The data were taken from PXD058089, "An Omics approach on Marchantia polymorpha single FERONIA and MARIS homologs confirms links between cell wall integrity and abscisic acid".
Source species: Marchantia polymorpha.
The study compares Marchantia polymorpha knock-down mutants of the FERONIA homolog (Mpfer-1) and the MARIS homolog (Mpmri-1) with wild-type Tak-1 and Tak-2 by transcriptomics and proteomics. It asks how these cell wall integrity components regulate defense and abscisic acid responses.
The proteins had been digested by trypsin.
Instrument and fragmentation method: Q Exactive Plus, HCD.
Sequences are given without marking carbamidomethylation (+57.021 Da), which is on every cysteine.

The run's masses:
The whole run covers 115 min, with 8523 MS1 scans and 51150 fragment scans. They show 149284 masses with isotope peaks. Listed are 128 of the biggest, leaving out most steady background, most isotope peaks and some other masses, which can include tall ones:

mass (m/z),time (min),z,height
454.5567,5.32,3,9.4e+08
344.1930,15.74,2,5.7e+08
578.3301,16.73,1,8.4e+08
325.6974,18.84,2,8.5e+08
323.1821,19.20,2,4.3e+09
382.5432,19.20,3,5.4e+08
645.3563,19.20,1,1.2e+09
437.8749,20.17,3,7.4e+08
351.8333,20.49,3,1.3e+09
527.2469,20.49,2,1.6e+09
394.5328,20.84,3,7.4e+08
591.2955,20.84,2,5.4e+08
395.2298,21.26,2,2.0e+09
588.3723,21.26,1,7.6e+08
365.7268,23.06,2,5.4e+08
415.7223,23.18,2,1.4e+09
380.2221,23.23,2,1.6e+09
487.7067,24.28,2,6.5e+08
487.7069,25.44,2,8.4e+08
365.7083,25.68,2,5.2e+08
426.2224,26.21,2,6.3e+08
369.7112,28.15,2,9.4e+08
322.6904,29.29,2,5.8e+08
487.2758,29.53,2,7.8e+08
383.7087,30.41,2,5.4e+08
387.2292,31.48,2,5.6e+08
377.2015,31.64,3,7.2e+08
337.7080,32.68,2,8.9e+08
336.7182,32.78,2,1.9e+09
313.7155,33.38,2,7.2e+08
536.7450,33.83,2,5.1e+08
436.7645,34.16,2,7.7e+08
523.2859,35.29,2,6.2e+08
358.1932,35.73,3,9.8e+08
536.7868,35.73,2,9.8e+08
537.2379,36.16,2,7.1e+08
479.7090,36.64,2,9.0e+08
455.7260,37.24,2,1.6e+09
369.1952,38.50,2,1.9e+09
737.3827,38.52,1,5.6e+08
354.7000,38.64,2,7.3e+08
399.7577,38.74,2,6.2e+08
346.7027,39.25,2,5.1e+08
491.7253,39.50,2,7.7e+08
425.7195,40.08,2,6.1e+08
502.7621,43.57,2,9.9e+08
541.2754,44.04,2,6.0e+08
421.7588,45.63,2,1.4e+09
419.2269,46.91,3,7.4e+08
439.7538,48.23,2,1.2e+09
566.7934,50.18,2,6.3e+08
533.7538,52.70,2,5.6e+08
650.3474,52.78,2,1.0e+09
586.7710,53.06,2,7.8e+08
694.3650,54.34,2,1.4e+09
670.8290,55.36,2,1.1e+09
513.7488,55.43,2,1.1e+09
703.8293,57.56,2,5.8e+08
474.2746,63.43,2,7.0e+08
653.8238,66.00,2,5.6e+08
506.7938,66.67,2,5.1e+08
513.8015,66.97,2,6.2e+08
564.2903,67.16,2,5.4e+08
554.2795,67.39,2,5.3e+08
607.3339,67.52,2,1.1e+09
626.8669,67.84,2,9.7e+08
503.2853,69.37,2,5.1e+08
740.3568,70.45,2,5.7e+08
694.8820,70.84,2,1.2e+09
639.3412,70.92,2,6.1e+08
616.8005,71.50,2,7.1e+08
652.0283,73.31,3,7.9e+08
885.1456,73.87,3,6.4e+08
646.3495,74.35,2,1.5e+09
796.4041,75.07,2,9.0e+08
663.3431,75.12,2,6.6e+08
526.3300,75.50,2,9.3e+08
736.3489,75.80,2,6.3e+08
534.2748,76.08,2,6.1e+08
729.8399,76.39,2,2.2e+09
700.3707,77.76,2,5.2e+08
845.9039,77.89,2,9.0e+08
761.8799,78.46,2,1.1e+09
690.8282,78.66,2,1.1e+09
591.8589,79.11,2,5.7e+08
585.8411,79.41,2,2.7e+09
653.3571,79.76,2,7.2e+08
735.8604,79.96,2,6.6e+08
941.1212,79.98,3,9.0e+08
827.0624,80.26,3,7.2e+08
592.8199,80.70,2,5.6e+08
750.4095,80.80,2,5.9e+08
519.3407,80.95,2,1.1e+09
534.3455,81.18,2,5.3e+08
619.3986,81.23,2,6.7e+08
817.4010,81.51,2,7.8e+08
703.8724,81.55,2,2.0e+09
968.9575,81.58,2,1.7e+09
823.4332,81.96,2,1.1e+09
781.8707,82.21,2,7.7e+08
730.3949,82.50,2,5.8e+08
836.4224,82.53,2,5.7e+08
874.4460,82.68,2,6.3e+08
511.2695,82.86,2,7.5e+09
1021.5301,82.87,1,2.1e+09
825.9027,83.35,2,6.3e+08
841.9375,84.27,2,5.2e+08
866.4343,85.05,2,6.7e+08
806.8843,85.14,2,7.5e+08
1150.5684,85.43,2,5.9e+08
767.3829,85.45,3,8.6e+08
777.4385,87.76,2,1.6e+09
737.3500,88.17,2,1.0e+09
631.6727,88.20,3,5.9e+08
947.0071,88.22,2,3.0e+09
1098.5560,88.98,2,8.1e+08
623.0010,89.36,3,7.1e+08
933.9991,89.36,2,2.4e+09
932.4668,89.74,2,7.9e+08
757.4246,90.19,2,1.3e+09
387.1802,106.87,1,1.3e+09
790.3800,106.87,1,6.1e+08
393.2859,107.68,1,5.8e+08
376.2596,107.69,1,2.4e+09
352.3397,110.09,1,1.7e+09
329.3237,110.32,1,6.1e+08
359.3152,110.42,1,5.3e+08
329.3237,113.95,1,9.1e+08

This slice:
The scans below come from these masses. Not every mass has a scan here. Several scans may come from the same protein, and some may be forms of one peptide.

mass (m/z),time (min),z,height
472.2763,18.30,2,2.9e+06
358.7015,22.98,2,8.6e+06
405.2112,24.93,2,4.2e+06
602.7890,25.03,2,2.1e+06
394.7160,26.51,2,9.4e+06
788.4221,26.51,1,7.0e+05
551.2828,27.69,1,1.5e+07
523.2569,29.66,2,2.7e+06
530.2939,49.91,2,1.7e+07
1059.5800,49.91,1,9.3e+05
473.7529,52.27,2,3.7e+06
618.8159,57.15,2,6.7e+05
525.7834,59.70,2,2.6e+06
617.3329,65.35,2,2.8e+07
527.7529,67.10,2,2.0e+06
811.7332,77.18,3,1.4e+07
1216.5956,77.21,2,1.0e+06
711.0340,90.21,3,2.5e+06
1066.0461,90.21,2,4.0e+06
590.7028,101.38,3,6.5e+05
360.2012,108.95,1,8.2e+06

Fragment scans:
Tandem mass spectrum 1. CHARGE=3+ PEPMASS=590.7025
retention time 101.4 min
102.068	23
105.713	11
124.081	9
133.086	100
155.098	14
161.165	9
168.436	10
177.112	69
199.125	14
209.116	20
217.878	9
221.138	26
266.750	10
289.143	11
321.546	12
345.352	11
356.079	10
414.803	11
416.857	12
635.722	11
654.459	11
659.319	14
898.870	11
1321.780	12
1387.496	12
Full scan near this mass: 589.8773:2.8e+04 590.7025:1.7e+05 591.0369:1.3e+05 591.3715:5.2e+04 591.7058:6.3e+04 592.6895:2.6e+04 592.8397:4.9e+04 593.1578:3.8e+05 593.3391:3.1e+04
Labelled peaks: none
Ranked matches: none found

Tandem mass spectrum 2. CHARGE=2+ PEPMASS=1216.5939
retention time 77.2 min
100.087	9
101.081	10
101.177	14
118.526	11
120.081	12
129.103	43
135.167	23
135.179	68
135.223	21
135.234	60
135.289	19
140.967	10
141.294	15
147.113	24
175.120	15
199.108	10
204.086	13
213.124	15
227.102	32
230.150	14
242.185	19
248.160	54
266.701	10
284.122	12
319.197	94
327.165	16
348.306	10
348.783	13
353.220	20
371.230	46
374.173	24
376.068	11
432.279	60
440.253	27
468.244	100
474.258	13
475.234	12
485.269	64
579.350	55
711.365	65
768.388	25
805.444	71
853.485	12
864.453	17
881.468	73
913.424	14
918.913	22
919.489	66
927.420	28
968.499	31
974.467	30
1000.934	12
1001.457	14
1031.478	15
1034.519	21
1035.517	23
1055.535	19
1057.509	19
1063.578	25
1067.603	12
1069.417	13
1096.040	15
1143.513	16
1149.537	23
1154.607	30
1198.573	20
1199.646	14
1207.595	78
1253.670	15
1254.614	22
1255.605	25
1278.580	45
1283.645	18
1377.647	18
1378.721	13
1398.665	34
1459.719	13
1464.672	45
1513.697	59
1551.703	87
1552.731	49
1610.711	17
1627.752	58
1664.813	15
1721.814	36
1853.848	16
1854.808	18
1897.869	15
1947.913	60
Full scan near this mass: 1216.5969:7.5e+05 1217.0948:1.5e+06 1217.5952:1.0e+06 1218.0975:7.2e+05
Labelled peaks:
- y1, 147.113
- y2, 248.160
- y3, 319.197
- y4, 432.279
- y5, 579.350
- y7, 805.444
- y8, 919.489
- y9, 1034.519
- y10, 1149.537
- y11, 1278.580
- y12, 1377.647
- y13, 1464.672
- y14, 1551.703
- y15, 1664.813
- y16, 1721.814
- y18, 1947.913
- y18++, 974.467
- y19++, 1031.478
- b2, 242.185
- b3, 371.230
- b4, 485.269
- b6, 711.365
- b7, 768.388
- b8, 881.468
- b9, 968.499
- b10, 1055.535
- b11, 1154.607
- b12, 1283.645
- b13, 1398.665
- b14, 1513.697
- b15, 1627.752
- b17, 1853.848
- b17++, 927.420
- b19++, 1057.509
- y1-H2O, 129.103
- y2-H2O, 230.150
- b3-H2O, 353.220
- b4-NH3, 468.244
- b8-NH3, 864.453
- b15-NH3, 1610.711
- b17-NH3++, 918.913
- precursor-H2O++, 1207.595
- int(PE-CO), 199.108
- int(PE), 227.102
- int(PEG), 284.122
- int(PEF), 374.173
- F immonium, 120.081
- y9 M+1, 1035.517
Ranked matches:
1. KLENPEGLSSVEDDNPEFLATK - 0.99

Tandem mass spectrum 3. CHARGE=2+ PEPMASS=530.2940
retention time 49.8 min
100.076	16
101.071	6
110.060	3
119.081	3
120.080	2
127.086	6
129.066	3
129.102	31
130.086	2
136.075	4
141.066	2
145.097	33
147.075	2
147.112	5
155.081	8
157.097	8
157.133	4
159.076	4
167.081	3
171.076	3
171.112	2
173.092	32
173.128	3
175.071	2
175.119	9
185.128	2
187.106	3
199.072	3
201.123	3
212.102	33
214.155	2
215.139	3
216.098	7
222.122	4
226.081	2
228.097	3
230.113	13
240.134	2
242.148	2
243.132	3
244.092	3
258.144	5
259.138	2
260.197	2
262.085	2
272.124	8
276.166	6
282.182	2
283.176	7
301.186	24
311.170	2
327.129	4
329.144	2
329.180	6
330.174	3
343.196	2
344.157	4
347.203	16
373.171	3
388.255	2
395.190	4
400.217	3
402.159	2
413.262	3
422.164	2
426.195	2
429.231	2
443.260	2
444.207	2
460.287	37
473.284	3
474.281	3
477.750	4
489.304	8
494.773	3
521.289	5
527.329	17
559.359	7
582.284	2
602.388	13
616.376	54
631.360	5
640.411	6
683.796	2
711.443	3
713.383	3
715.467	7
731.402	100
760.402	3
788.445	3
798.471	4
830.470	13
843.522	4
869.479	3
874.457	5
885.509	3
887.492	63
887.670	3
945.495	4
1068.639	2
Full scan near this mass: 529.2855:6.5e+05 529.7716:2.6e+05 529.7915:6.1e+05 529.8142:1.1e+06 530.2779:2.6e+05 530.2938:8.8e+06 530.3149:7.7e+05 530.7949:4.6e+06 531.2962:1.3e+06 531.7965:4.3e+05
Labelled peaks:
- y1, 175.119
- y2, 276.166
- y3, 347.203
- y4, 460.287
- y5, 559.359
- y6, 616.376
- y7, 731.402
- y8, 830.470
- y9, 887.492
- y10++, 494.773
- b2, 173.092
- b3, 230.113
- b4, 329.180
- b5, 444.207
- b8, 713.383
- y2-NH3, 259.138
- y3-NH3, 330.174
- y4-NH3, 443.260
- y9-H2O, 869.479
- b2-H2O, 155.081
- b3-H2O, 212.102
- b4-H2O, 311.170
- b5-H2O, 426.195
- b7-H2O, 582.284
- a2, 145.097
- a4, 301.186
- precursor-H2O++, 521.289
- int(GV-CO), 129.102
- int(TG-H2O), 141.066
- int(GV), 157.097
- int(LA-CO), 157.133
- int(TG), 159.076
- int(LA), 185.128
- int(TGV-H2O), 240.134
- int(TGV), 258.144
- int(GVD), 272.124
- int(GVDG), 329.144
- int(TGVD), 373.171
Ranked matches:
1. ATGVDGVLATR - 0.99

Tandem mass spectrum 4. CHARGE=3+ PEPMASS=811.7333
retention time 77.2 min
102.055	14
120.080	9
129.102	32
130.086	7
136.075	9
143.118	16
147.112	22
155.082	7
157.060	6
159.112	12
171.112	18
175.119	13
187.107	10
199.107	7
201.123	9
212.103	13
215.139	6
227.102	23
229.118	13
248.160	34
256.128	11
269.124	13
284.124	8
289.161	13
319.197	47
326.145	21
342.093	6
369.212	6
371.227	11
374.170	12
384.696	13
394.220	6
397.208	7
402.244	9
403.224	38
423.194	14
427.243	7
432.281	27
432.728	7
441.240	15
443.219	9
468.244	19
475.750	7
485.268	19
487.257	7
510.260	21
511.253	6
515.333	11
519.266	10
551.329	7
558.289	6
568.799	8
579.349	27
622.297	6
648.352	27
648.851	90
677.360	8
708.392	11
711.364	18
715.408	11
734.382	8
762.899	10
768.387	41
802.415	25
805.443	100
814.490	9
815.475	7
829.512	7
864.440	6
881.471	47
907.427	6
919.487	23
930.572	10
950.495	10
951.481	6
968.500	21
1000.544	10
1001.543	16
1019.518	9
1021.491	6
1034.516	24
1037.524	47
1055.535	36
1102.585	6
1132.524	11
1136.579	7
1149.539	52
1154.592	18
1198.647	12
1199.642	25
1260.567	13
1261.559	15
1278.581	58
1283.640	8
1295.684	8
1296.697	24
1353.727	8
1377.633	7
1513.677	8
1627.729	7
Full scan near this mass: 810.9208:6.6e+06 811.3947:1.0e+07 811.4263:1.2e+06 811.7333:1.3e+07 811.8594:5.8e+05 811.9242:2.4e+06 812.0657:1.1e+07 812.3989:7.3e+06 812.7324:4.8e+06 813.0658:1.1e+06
Labelled peaks:
- y1, 147.112
- y2, 248.160
- y3, 319.197
- y4, 432.281
- y5, 579.349
- y6, 708.392
- y7, 805.443
- y7++, 403.224
- y8, 919.487
- y9, 1034.516
- y10, 1149.539
- y11, 1278.581
- b3, 371.227
- b4, 485.268
- b6, 711.364
- b7, 768.387
- b7++, 384.696
- b8, 881.471
- b8++, 441.240
- b9, 968.500
- b10, 1055.535
- b11, 1154.592
- b12, 1283.640
- b15, 1627.729
- y1-H2O, 129.102
- y1-NH3, 130.086
- y7-H2O++, 394.220
- y11-H2O, 1260.567
- y11-NH3, 1261.559
- b4-NH3, 468.244
- b8-NH3, 864.440
- b8-NH3++, 432.728
- b9-H2O, 950.495
- b9-NH3, 951.481
- b9-H2O++, 475.750
- b10-H2O, 1037.524
- b10-H2O++, 519.266
- b11-H2O++, 568.799
- int(GL-CO), 143.118
- int(SV-CO), 159.112
- int(GL), 171.112
- int(SV), 187.107
- int(PE-CO), 199.107
- int(LS), 201.123
- int(NP), 212.103
- int(PE), 227.102
- int(VE), 229.118
- int(PEG), 284.124
- int(PEF), 374.170
- int(PEGL), 397.208
- int(PEFL), 487.257
- int(PEFLA), 558.289
- E immonium, 102.055
- F immonium, 120.080
Ranked matches:
1. KLENPEGLSSVEDDNPEFLATK with an M+1 precursor - 0.99

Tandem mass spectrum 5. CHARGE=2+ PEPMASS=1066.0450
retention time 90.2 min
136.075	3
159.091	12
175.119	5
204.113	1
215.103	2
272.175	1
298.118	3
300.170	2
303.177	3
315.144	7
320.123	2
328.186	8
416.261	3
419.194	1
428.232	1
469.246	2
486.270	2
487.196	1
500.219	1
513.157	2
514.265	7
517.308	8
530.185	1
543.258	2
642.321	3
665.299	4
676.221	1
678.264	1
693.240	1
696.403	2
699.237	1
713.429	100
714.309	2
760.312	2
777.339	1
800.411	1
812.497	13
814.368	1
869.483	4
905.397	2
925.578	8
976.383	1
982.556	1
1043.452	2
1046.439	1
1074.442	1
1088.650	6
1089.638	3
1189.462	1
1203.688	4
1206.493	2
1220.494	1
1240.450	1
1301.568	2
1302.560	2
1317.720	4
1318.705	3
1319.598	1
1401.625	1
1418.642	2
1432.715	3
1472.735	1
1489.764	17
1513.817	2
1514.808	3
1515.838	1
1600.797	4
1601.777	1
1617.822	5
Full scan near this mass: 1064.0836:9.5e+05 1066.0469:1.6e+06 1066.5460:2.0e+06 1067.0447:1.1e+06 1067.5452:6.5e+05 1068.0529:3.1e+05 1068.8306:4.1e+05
Labelled peaks:
- y1, 175.119
- y2, 303.177
- y3, 416.261
- y4, 517.308
- y6, 713.429
- y7, 812.497
- y8, 925.578
- y9, 1088.650
- y10, 1203.688
- y11, 1317.720
- y12, 1432.715
- y13, 1489.764
- y14, 1617.822
- b2, 215.103
- b3, 328.186
- b4, 514.265
- b5, 642.321
- b7, 814.368
- b9, 1043.452
- b10, 1206.493
- b11, 1319.598
- b12, 1418.642
- y6-NH3, 696.403
- y13-NH3, 1472.735
- y14-NH3, 1600.797
- y14-H2O++, 800.411
- b10-NH3, 1189.462
- b11-H2O, 1301.568
- b11-NH3, 1302.560
- b12-NH3, 1401.625
- a4, 486.270
- int(IW-CO), 272.175
- int(IW), 300.170
- int(WQ), 315.144
- int(WQGD), 487.196
- int(DIWQ), 543.258
- Y immonium, 136.075
- W immonium, 159.091
Ranked matches:
1. VDIWQGDNDYLVPVTLQR - 0.99

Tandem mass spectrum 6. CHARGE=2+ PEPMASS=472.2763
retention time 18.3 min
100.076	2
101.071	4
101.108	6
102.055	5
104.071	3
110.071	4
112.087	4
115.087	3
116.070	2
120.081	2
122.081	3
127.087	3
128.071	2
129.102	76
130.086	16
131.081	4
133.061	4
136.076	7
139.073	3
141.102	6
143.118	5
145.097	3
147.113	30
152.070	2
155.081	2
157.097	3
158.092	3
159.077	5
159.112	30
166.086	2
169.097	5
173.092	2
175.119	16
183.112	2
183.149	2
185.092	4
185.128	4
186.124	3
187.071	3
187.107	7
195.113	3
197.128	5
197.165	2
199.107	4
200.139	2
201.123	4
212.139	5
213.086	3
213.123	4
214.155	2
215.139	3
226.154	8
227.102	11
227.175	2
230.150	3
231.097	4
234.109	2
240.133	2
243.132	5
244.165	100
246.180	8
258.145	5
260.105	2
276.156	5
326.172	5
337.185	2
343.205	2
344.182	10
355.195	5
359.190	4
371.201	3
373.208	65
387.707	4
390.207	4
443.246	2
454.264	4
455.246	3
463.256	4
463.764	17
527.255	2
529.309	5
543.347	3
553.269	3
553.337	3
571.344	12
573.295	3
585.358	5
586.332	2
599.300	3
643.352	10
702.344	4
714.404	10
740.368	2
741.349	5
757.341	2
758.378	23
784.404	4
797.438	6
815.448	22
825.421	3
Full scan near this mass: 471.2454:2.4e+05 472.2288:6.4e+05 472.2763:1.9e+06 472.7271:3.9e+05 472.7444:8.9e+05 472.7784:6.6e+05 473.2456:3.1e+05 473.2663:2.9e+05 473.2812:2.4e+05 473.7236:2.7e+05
Labelled peaks:
- y1, 147.113
- y2, 276.156
- y3, 373.208
- y5, 585.358
- y6, 714.404
- y7, 815.448
- b2, 230.150
- b3, 359.190
- b5, 571.344
- b7, 797.438
- y1-H2O, 129.102
- y1-NH3, 130.086
- y2-H2O, 258.145
- y3-H2O, 355.195
- b2-H2O, 212.139
- b2-NH3, 213.123
- b4-H2O, 454.264
- b4-NH3, 455.246
- b5-H2O, 553.337
- a1, 101.108
- a5, 543.347
- precursor-NH3++, 463.764
- int(VPE), 326.172
- int(TEL), 344.182
- E immonium, 102.055
Ranked matches:
1. KTELVPEK - 0.99

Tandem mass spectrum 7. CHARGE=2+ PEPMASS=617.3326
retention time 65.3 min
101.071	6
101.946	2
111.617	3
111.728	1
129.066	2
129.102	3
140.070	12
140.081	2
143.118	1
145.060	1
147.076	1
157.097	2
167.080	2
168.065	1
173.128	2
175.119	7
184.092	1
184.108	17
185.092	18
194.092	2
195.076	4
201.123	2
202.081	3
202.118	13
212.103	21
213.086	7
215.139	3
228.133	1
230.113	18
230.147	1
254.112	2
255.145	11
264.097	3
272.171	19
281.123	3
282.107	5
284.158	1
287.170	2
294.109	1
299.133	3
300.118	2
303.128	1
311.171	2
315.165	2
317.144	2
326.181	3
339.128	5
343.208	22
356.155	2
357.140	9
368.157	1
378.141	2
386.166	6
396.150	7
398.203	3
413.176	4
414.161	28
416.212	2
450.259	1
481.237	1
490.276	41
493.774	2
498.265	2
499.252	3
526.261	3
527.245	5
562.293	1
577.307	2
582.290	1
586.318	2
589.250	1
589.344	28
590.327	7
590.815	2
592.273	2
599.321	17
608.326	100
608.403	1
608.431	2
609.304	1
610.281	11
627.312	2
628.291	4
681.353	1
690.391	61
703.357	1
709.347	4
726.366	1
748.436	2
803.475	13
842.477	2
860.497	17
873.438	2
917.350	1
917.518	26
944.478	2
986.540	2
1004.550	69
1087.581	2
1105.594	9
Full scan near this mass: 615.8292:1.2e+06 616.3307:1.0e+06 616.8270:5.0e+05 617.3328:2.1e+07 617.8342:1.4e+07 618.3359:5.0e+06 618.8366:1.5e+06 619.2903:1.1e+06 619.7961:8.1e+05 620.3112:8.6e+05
Labelled peaks:
- y1, 175.119
- y2, 272.171
- y3, 343.208
- y4, 490.276
- y5, 589.344
- y6, 690.391
- y7, 803.475
- y8, 860.497
- y9, 917.518
- y10, 1004.550
- y11, 1105.594
- b2, 230.113
- b3, 317.144
- y2-NH3, 255.145
- y3-NH3, 326.181
- y9-H2O++, 450.259
- y10-H2O, 986.540
- y10-H2O++, 493.774
- y11-H2O, 1087.581
- b2-H2O, 212.103
- b2-NH3, 213.086
- b3-H2O, 299.133
- b3-NH3, 300.118
- b4-H2O, 356.155
- b4-NH3, 357.140
- b5-H2O, 413.176
- b5-NH3, 414.161
- b6-H2O, 526.261
- b6-NH3, 527.245
- b7-H2O, 627.312
- b7-NH3, 628.291
- b9-H2O, 873.438
- b10-H2O, 944.478
- a1, 101.071
- a2, 202.118
- precursor-H2O++, 608.326
- int(SG), 145.060
- int(TV-CO), 173.128
- int(TV), 201.123
- int(SGG), 202.081
- int(LT), 215.139
- int(GGL), 228.133
- int(TSGG), 303.128
- int(SGGL), 315.165
Ranked matches:
1. QTSGGLTVFAPR - 0.99

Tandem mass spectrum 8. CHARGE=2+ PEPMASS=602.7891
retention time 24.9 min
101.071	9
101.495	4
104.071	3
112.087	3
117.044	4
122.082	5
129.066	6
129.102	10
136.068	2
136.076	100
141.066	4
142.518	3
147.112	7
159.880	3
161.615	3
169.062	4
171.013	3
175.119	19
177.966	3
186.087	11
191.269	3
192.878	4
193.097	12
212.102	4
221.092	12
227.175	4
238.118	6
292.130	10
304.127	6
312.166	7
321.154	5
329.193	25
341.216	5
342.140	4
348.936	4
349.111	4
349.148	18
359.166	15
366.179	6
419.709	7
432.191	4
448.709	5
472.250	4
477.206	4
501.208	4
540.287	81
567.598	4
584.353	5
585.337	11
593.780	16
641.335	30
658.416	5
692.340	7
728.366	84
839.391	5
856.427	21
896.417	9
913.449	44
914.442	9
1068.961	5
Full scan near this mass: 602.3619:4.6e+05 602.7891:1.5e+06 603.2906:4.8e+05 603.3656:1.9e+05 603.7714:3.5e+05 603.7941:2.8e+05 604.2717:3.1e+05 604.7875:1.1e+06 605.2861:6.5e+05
Labelled peaks:
- y1, 175.119
- y3, 329.193
- y5, 540.287
- y6, 641.335
- y7, 728.366
- y8, 856.427
- y9, 913.449
- b2, 129.066
- b3, 292.130
- b4, 349.148
- b5, 477.206
- y3-NH3, 312.166
- y8-NH3, 839.391
- y8-H2O++, 419.709
- y9-NH3, 896.417
- y9-NH3++, 448.709
- a2, 101.071
- a4, 321.154
- precursor-H2O++, 593.780
- int(GQ), 186.087
- int(GY-CO), 193.097
- int(PN), 212.102
- int(GY), 221.092
- int(PNPG), 366.179
- R-NH3 immonium, 112.087
- Y immonium, 136.076
Ranked matches:
1. AGYGQSTPNPGR - 0.99

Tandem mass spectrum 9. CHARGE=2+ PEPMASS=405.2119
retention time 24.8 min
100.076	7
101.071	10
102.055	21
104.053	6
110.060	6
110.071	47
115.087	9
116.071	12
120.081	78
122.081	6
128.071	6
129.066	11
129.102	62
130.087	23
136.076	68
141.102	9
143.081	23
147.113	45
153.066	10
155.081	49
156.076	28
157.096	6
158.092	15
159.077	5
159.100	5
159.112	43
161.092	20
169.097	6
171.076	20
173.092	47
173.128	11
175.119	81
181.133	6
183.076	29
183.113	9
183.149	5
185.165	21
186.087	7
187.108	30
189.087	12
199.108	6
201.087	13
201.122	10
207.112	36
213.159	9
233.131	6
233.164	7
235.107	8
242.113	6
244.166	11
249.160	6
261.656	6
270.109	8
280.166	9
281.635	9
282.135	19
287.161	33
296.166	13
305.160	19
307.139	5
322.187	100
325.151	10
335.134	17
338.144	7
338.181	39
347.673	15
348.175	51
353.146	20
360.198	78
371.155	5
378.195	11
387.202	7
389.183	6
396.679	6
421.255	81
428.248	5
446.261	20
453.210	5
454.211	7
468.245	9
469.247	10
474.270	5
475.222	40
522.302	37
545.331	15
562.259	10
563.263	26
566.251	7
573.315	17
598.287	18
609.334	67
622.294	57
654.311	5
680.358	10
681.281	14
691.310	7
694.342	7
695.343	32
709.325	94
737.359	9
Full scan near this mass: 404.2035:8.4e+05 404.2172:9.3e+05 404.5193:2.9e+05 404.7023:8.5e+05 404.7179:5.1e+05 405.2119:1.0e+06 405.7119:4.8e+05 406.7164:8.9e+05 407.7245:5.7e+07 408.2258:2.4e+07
Labelled peaks:
- y1, 175.119
- y2, 322.187
- y3, 421.255
- y4, 522.302
- y4++, 261.656
- y5, 609.334
- b2, 201.087
- y1-NH3, 158.092
- y2-NH3, 305.160
- y5-H2O++, 296.166
- b2-H2O, 183.076
- b3-H2O, 270.109
- b4-H2O, 371.155
- a1, 102.055
- a2, 173.092
- F immonium, 120.081
Ranked matches:
1. EASTVFR - 0.85

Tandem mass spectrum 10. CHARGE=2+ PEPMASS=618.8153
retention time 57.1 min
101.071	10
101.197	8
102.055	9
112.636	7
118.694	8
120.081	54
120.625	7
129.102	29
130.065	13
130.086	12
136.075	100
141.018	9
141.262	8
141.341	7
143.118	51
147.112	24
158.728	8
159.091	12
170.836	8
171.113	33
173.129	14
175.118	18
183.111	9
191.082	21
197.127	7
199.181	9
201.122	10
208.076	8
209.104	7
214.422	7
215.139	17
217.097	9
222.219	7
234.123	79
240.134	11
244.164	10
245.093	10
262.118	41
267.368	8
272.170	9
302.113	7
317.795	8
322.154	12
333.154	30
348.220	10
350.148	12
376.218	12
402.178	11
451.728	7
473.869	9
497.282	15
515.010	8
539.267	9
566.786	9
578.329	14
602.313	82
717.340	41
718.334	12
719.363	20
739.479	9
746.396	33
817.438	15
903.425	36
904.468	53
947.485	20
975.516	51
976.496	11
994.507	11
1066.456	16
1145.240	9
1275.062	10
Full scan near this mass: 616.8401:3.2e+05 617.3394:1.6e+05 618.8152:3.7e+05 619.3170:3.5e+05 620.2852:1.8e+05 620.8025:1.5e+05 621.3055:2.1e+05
Labelled peaks:
- y1, 147.112
- y7, 746.396
- y8, 817.438
- y9, 904.468
- b2, 262.118
- b3, 333.154
- y1-H2O, 129.102
- y1-NH3, 130.086
- b2-NH3, 245.093
- b4-H2O, 402.178
- a2, 234.123
- F immonium, 120.081
Ranked matches:
1. NFASAGSNDILK - 0.90

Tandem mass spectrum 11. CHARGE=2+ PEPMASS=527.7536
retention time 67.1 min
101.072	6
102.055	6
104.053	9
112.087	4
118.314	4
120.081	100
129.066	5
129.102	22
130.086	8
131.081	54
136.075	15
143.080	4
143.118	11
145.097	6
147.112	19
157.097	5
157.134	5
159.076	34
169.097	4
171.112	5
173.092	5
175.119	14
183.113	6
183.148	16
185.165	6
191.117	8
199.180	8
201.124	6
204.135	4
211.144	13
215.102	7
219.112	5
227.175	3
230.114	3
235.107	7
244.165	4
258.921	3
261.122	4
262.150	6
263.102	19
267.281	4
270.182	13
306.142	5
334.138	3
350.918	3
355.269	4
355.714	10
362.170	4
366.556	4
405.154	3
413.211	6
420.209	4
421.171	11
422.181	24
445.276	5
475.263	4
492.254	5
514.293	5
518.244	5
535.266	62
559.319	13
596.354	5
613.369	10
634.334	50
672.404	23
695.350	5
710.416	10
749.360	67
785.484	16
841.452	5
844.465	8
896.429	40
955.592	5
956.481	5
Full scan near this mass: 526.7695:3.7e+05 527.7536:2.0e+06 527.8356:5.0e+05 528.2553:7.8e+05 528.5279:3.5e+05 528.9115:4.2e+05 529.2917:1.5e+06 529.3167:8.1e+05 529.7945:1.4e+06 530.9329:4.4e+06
Labelled peaks:
- y1, 175.119
- y2, 262.150
- y3, 422.181
- y4, 535.266
- y5, 634.334
- y6, 749.360
- y7, 896.429
- b2, 159.076
- b3, 306.142
- b4, 421.171
- y3-NH3, 405.154
- y4-NH3, 518.244
- a2, 131.081
- int(AF-CO), 191.117
- int(DV), 215.102
- int(AF), 219.112
- int(FD-CO), 235.107
- int(FD), 263.102
- int(AFD), 334.138
- int(FDV), 362.170
- R-NH3 immonium, 112.087
- F immonium, 120.081
Ranked matches:
1. SAFDVLCSR - 0.99

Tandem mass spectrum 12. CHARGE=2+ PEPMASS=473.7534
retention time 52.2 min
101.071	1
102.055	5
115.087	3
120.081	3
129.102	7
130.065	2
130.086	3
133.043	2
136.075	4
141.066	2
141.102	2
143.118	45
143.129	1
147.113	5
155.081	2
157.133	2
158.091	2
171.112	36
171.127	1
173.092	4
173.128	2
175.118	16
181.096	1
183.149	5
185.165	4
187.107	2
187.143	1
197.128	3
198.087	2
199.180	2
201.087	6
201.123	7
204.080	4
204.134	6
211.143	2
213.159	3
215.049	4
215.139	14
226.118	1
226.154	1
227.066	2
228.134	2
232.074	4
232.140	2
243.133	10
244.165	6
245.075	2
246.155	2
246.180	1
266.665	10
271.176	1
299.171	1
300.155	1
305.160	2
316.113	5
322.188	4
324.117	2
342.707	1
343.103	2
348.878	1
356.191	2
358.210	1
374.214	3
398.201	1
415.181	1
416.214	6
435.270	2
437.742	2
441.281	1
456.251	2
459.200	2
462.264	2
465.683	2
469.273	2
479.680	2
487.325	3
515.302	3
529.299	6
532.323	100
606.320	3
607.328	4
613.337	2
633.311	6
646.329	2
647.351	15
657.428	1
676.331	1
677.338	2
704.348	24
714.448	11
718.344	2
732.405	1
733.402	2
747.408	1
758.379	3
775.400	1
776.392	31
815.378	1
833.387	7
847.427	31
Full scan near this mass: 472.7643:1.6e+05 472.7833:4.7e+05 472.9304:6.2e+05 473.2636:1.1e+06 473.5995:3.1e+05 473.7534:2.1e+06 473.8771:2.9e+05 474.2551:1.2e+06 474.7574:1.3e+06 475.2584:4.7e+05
Labelled peaks:
- y1, 175.118
- y2, 322.188
- y3, 435.270
- y4, 532.323
- y4++, 266.665
- y5, 647.351
- y6, 776.392
- y7, 847.427
- b2, 171.112
- b3, 300.155
- b4, 415.181
- y1-NH3, 158.091
- y2-NH3, 305.160
- y6-H2O, 758.379
- a2, 143.118
- int(AE-CO), 173.092
- int(PI-CO), 183.149
- int(AE), 201.087
- int(PI), 211.143
- int(ED-H2O), 227.066
- int(ED), 245.075
- int(AED), 316.113
- int(PIF), 358.210
- E immonium, 102.055
- F immonium, 120.081
Ranked matches:
1. VAEDPIFR - 0.99

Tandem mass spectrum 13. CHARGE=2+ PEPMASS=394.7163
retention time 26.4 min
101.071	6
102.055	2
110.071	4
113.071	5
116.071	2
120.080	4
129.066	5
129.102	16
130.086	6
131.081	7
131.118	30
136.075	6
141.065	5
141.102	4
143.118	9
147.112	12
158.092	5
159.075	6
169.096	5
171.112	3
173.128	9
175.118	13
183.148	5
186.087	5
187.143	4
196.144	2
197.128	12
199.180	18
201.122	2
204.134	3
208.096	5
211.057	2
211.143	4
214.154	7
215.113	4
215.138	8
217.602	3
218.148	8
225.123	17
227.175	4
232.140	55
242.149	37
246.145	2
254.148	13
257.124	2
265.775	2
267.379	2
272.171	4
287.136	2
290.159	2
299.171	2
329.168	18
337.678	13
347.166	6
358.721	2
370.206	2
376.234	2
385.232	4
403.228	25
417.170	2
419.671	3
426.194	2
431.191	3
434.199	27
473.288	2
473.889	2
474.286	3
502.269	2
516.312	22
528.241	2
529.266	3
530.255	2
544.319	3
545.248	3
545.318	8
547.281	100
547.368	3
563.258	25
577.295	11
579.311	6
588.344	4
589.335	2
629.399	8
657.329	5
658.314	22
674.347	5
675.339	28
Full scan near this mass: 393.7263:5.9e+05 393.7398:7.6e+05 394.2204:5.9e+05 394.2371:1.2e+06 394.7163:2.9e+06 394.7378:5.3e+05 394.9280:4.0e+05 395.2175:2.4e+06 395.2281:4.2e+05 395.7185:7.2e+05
Labelled peaks:
- y1, 175.118
- y2, 232.140
- y3, 347.166
- y4, 434.199
- y4++, 217.602
- y5, 547.281
- y6, 675.339
- b2, 242.149
- y1-NH3, 158.092
- y2-NH3, 215.113
- y4-NH3, 417.170
- y5-H2O, 529.266
- y5-NH3, 530.255
- y6-H2O, 657.329
- y6-NH3, 658.314
- y6-H2O++, 329.168
- b2-NH3, 225.123
- a2, 214.154
- int(LS-CO), 173.128
- int(LS), 201.122
- Q immonium, 101.071
Ranked matches:
1. IQLSDGR - 0.99

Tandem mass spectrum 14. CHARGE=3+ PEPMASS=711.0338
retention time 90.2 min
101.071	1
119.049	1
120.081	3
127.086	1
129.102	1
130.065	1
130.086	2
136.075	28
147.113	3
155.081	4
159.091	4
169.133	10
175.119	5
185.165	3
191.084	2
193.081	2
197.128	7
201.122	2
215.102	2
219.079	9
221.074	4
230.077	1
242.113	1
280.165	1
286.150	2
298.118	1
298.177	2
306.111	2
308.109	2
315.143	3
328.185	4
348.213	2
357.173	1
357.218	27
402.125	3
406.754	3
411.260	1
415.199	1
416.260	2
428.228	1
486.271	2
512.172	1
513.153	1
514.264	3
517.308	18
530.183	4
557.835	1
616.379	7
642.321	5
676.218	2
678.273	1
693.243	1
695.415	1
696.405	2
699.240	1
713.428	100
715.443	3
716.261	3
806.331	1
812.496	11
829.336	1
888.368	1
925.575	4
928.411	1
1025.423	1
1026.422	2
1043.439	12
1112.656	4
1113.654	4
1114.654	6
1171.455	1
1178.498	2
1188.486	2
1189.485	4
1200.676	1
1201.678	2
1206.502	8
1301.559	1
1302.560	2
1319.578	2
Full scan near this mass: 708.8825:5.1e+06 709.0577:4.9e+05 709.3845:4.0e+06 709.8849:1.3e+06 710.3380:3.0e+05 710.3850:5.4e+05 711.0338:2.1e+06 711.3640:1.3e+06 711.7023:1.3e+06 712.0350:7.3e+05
The same neutral mass as scan 5, in a different charge state and at about the same time. The peaks in common include that scan's b10, b11, y1, y3, y4, y6, y7 and y8.
Labelled peaks:
- y1, 175.119
- y3, 416.260
- y4, 517.308
- y5, 616.379
- y6, 713.428
- y6++, 357.218
- y7, 812.496
- y7++, 406.754
- y8, 925.575
- b2, 215.102
- b3, 328.185
- b4, 514.264
- b5, 642.321
- b8, 928.411
- b9, 1043.439
- b10, 1206.502
- b11, 1319.578
- y2-NH3, 286.150
- y6-H2O, 695.415
- y6-NH3, 696.405
- y6-H2O++, 348.213
- b9-H2O, 1025.423
- b9-NH3, 1026.422
- b10-H2O, 1188.486
- b10-NH3, 1189.485
- b11-NH3, 1302.560
- a4, 486.271
- int(VP-CO), 169.133
- int(VP), 197.128
- int(VT), 201.122
- int(DN), 230.077
- int(PVT-H2O), 280.165
- int(PVT), 298.177
- int(WQ), 315.143
- int(GDND), 402.125
- int(PVTL), 411.260
- int(DIW), 415.199
- int(IWQ), 428.228
- Q immonium, 101.071
- Y immonium, 136.075
- W immonium, 159.091
Ranked matches:
1. VDIWQGDNDYLVPVTLQR - 0.99

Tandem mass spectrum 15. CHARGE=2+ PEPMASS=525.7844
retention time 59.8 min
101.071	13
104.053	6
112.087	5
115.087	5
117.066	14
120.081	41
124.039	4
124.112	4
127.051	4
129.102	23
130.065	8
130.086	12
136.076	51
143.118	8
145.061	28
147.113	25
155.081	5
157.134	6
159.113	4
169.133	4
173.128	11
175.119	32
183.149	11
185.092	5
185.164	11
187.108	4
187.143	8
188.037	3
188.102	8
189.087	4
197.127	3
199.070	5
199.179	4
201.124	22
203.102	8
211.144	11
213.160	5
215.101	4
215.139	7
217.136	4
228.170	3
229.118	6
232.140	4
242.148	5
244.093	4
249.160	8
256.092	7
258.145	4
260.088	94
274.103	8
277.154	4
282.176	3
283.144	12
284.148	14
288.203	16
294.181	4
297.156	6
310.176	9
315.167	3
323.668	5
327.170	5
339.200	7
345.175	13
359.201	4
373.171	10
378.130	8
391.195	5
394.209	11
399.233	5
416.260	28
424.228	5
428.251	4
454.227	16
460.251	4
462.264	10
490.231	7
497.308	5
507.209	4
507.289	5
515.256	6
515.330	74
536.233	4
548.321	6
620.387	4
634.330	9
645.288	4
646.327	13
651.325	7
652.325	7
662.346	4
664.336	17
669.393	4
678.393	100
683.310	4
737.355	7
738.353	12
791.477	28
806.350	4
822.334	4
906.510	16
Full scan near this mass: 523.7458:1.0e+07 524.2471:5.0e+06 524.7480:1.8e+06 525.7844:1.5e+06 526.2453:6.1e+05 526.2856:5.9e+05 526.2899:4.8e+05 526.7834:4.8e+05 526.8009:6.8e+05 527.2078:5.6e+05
Labelled peaks:
- y1, 175.119
- y2, 288.203
- y3, 416.260
- y4, 515.330
- y5, 678.393
- y6, 791.477
- y7, 906.510
- b2, 145.061
- b3, 260.088
- b4, 373.171
- b5, 536.233
- y3-NH3, 399.233
- b2-H2O, 127.051
- a2, 117.066
- a4, 345.175
- int(DL-CO), 201.124
- int(DL), 229.118
- int(QL), 242.148
- int(LY-CO), 249.160
- int(LY), 277.154
- int(YVQ), 391.195
- Q immonium, 101.071
- R-NH3 immonium, 112.087
- Y immonium, 136.076
Ranked matches:
1. SGDLYVQLR - 0.99

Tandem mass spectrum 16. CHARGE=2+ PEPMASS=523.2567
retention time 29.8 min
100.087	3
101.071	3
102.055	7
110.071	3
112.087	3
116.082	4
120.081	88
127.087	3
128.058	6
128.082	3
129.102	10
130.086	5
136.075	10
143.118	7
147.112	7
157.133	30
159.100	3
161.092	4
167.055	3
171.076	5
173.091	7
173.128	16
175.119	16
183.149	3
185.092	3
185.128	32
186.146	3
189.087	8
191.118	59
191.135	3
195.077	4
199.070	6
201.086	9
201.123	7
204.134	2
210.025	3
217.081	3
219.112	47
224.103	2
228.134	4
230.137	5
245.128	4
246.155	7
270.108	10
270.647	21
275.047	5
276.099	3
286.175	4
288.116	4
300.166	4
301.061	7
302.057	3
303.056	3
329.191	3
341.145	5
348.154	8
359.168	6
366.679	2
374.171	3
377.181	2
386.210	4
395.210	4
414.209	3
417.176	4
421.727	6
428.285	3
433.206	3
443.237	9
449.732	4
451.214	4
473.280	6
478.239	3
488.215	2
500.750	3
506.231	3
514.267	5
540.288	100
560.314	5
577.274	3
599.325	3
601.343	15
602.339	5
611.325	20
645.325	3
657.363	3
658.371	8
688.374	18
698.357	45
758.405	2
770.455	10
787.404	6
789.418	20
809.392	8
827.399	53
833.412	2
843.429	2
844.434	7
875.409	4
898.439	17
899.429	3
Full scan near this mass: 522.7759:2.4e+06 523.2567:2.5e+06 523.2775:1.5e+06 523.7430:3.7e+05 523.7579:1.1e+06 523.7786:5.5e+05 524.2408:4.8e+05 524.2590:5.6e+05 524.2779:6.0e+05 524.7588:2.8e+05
Labelled peaks:
- y1, 175.119
- y3, 329.191
- y4, 386.210
- y5, 443.237
- y6, 540.288
- y6++, 270.647
- y7, 611.325
- y8, 698.357
- y9, 827.399
- y9++, 414.209
- y10, 898.439
- b2, 219.112
- b3, 348.154
- b5, 506.231
- y9-H2O, 809.392
- b4-H2O, 417.176
- b5-H2O, 488.215
- a2, 191.118
- int(AE-CO), 173.091
- int(ES-CO), 189.087
- int(ES-H2O), 199.070
- int(AE), 201.086
- int(ES), 217.081
- int(AES-H2O), 270.108
- int(AES), 288.116
- E immonium, 102.055
- R-NH3 immonium, 112.087
- F immonium, 120.081
Ranked matches:
1. FAESAPGGGPR - 0.99

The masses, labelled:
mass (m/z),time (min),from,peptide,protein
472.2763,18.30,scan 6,KTELVPEK,Uncharacterized protein (A0A176WU26)
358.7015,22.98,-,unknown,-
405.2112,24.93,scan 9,EASTVFR,Uncharacterized protein (A0A176WU26)
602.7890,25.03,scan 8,AGYGQSTPNPGR,Serine aminopeptidase S33 domain-containing protein (A0AAF6ALB0)
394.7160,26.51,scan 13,IQLSDGR,Serine aminopeptidase S33 domain-containing protein (A0AAF6ALB0)
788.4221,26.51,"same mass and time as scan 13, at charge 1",IQLSDGR,Serine aminopeptidase S33 domain-containing protein (A0AAF6ALB0)
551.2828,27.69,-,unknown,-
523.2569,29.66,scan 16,FAESAPGGGPR,Saccharopine dehydrogenase NADP binding domain-containing protein (A0A176W4K9)
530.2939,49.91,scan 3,ATGVDGVLATR,FAS1 domain-containing protein (A0A176W0U3)
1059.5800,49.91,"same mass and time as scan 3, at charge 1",ATGVDGVLATR,FAS1 domain-containing protein (A0A176W0U3)
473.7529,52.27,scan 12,VAEDPIFR,J domain-containing protein (A0A176WT03)
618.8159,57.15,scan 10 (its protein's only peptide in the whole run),NFASAGSNDILK,C-terminal of Roc (COR) domain-containing protein (A0A176WD82) (rests on one peptide)
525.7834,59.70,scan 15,SGDLYVQLR,J domain-containing protein (A0A176WT03)
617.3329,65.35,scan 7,QTSGGLTVFAPR,FAS1 domain-containing protein (A0A176W0U3)
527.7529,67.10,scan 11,SAFDVLCSR,Uncharacterized protein (A0A176WU26)
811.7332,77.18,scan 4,KLENPEGLSSVEDDNPEFLATK with an M+1 precursor,Saccharopine dehydrogenase NADP binding domain-containing protein (A0A176W4K9)
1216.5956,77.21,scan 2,KLENPEGLSSVEDDNPEFLATK,Saccharopine dehydrogenase NADP binding domain-containing protein (A0A176W4K9)
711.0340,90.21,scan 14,VDIWQGDNDYLVPVTLQR,Serine aminopeptidase S33 domain-containing protein (A0AAF6ALB0)
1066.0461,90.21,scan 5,VDIWQGDNDYLVPVTLQR,Serine aminopeptidase S33 domain-containing protein (A0AAF6ALB0)
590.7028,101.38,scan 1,unknown,-
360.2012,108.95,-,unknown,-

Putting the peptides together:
- Scans 2, 4 and 16: 2 peptides of Saccharopine dehydrogenase NADP binding domain-containing protein (AXG93_3911s1550, A0A176W4K9). These scans cover residues 29-39 and 262-283 of its 451 residues.
- Scans 3 and 7: 2 peptides of FAS1 domain-containing protein (AXG93_1480s1060, A0A176W0U3). These scans cover residues 256-278 of its 460 residues.
- Scans 5, 8, 13 and 14: 3 peptides of Serine aminopeptidase S33 domain-containing protein (Mp_1g04050, A0AAF6ALB0). These scans cover residues 72-78, 131-142 and 317-334 of its 373 residues.
- Scans 6, 9 and 11: 3 peptides of Uncharacterized protein (AXG93_3524s1170, A0A176WU26). These scans cover residues 883-889, 946-953 and 990-998 of its 1111 residues.
- Scans 12 and 15: 2 peptides of J domain-containing protein (AXG93_2587s1510, A0A176WT03). These scans cover residues 384-400 of its 506 residues.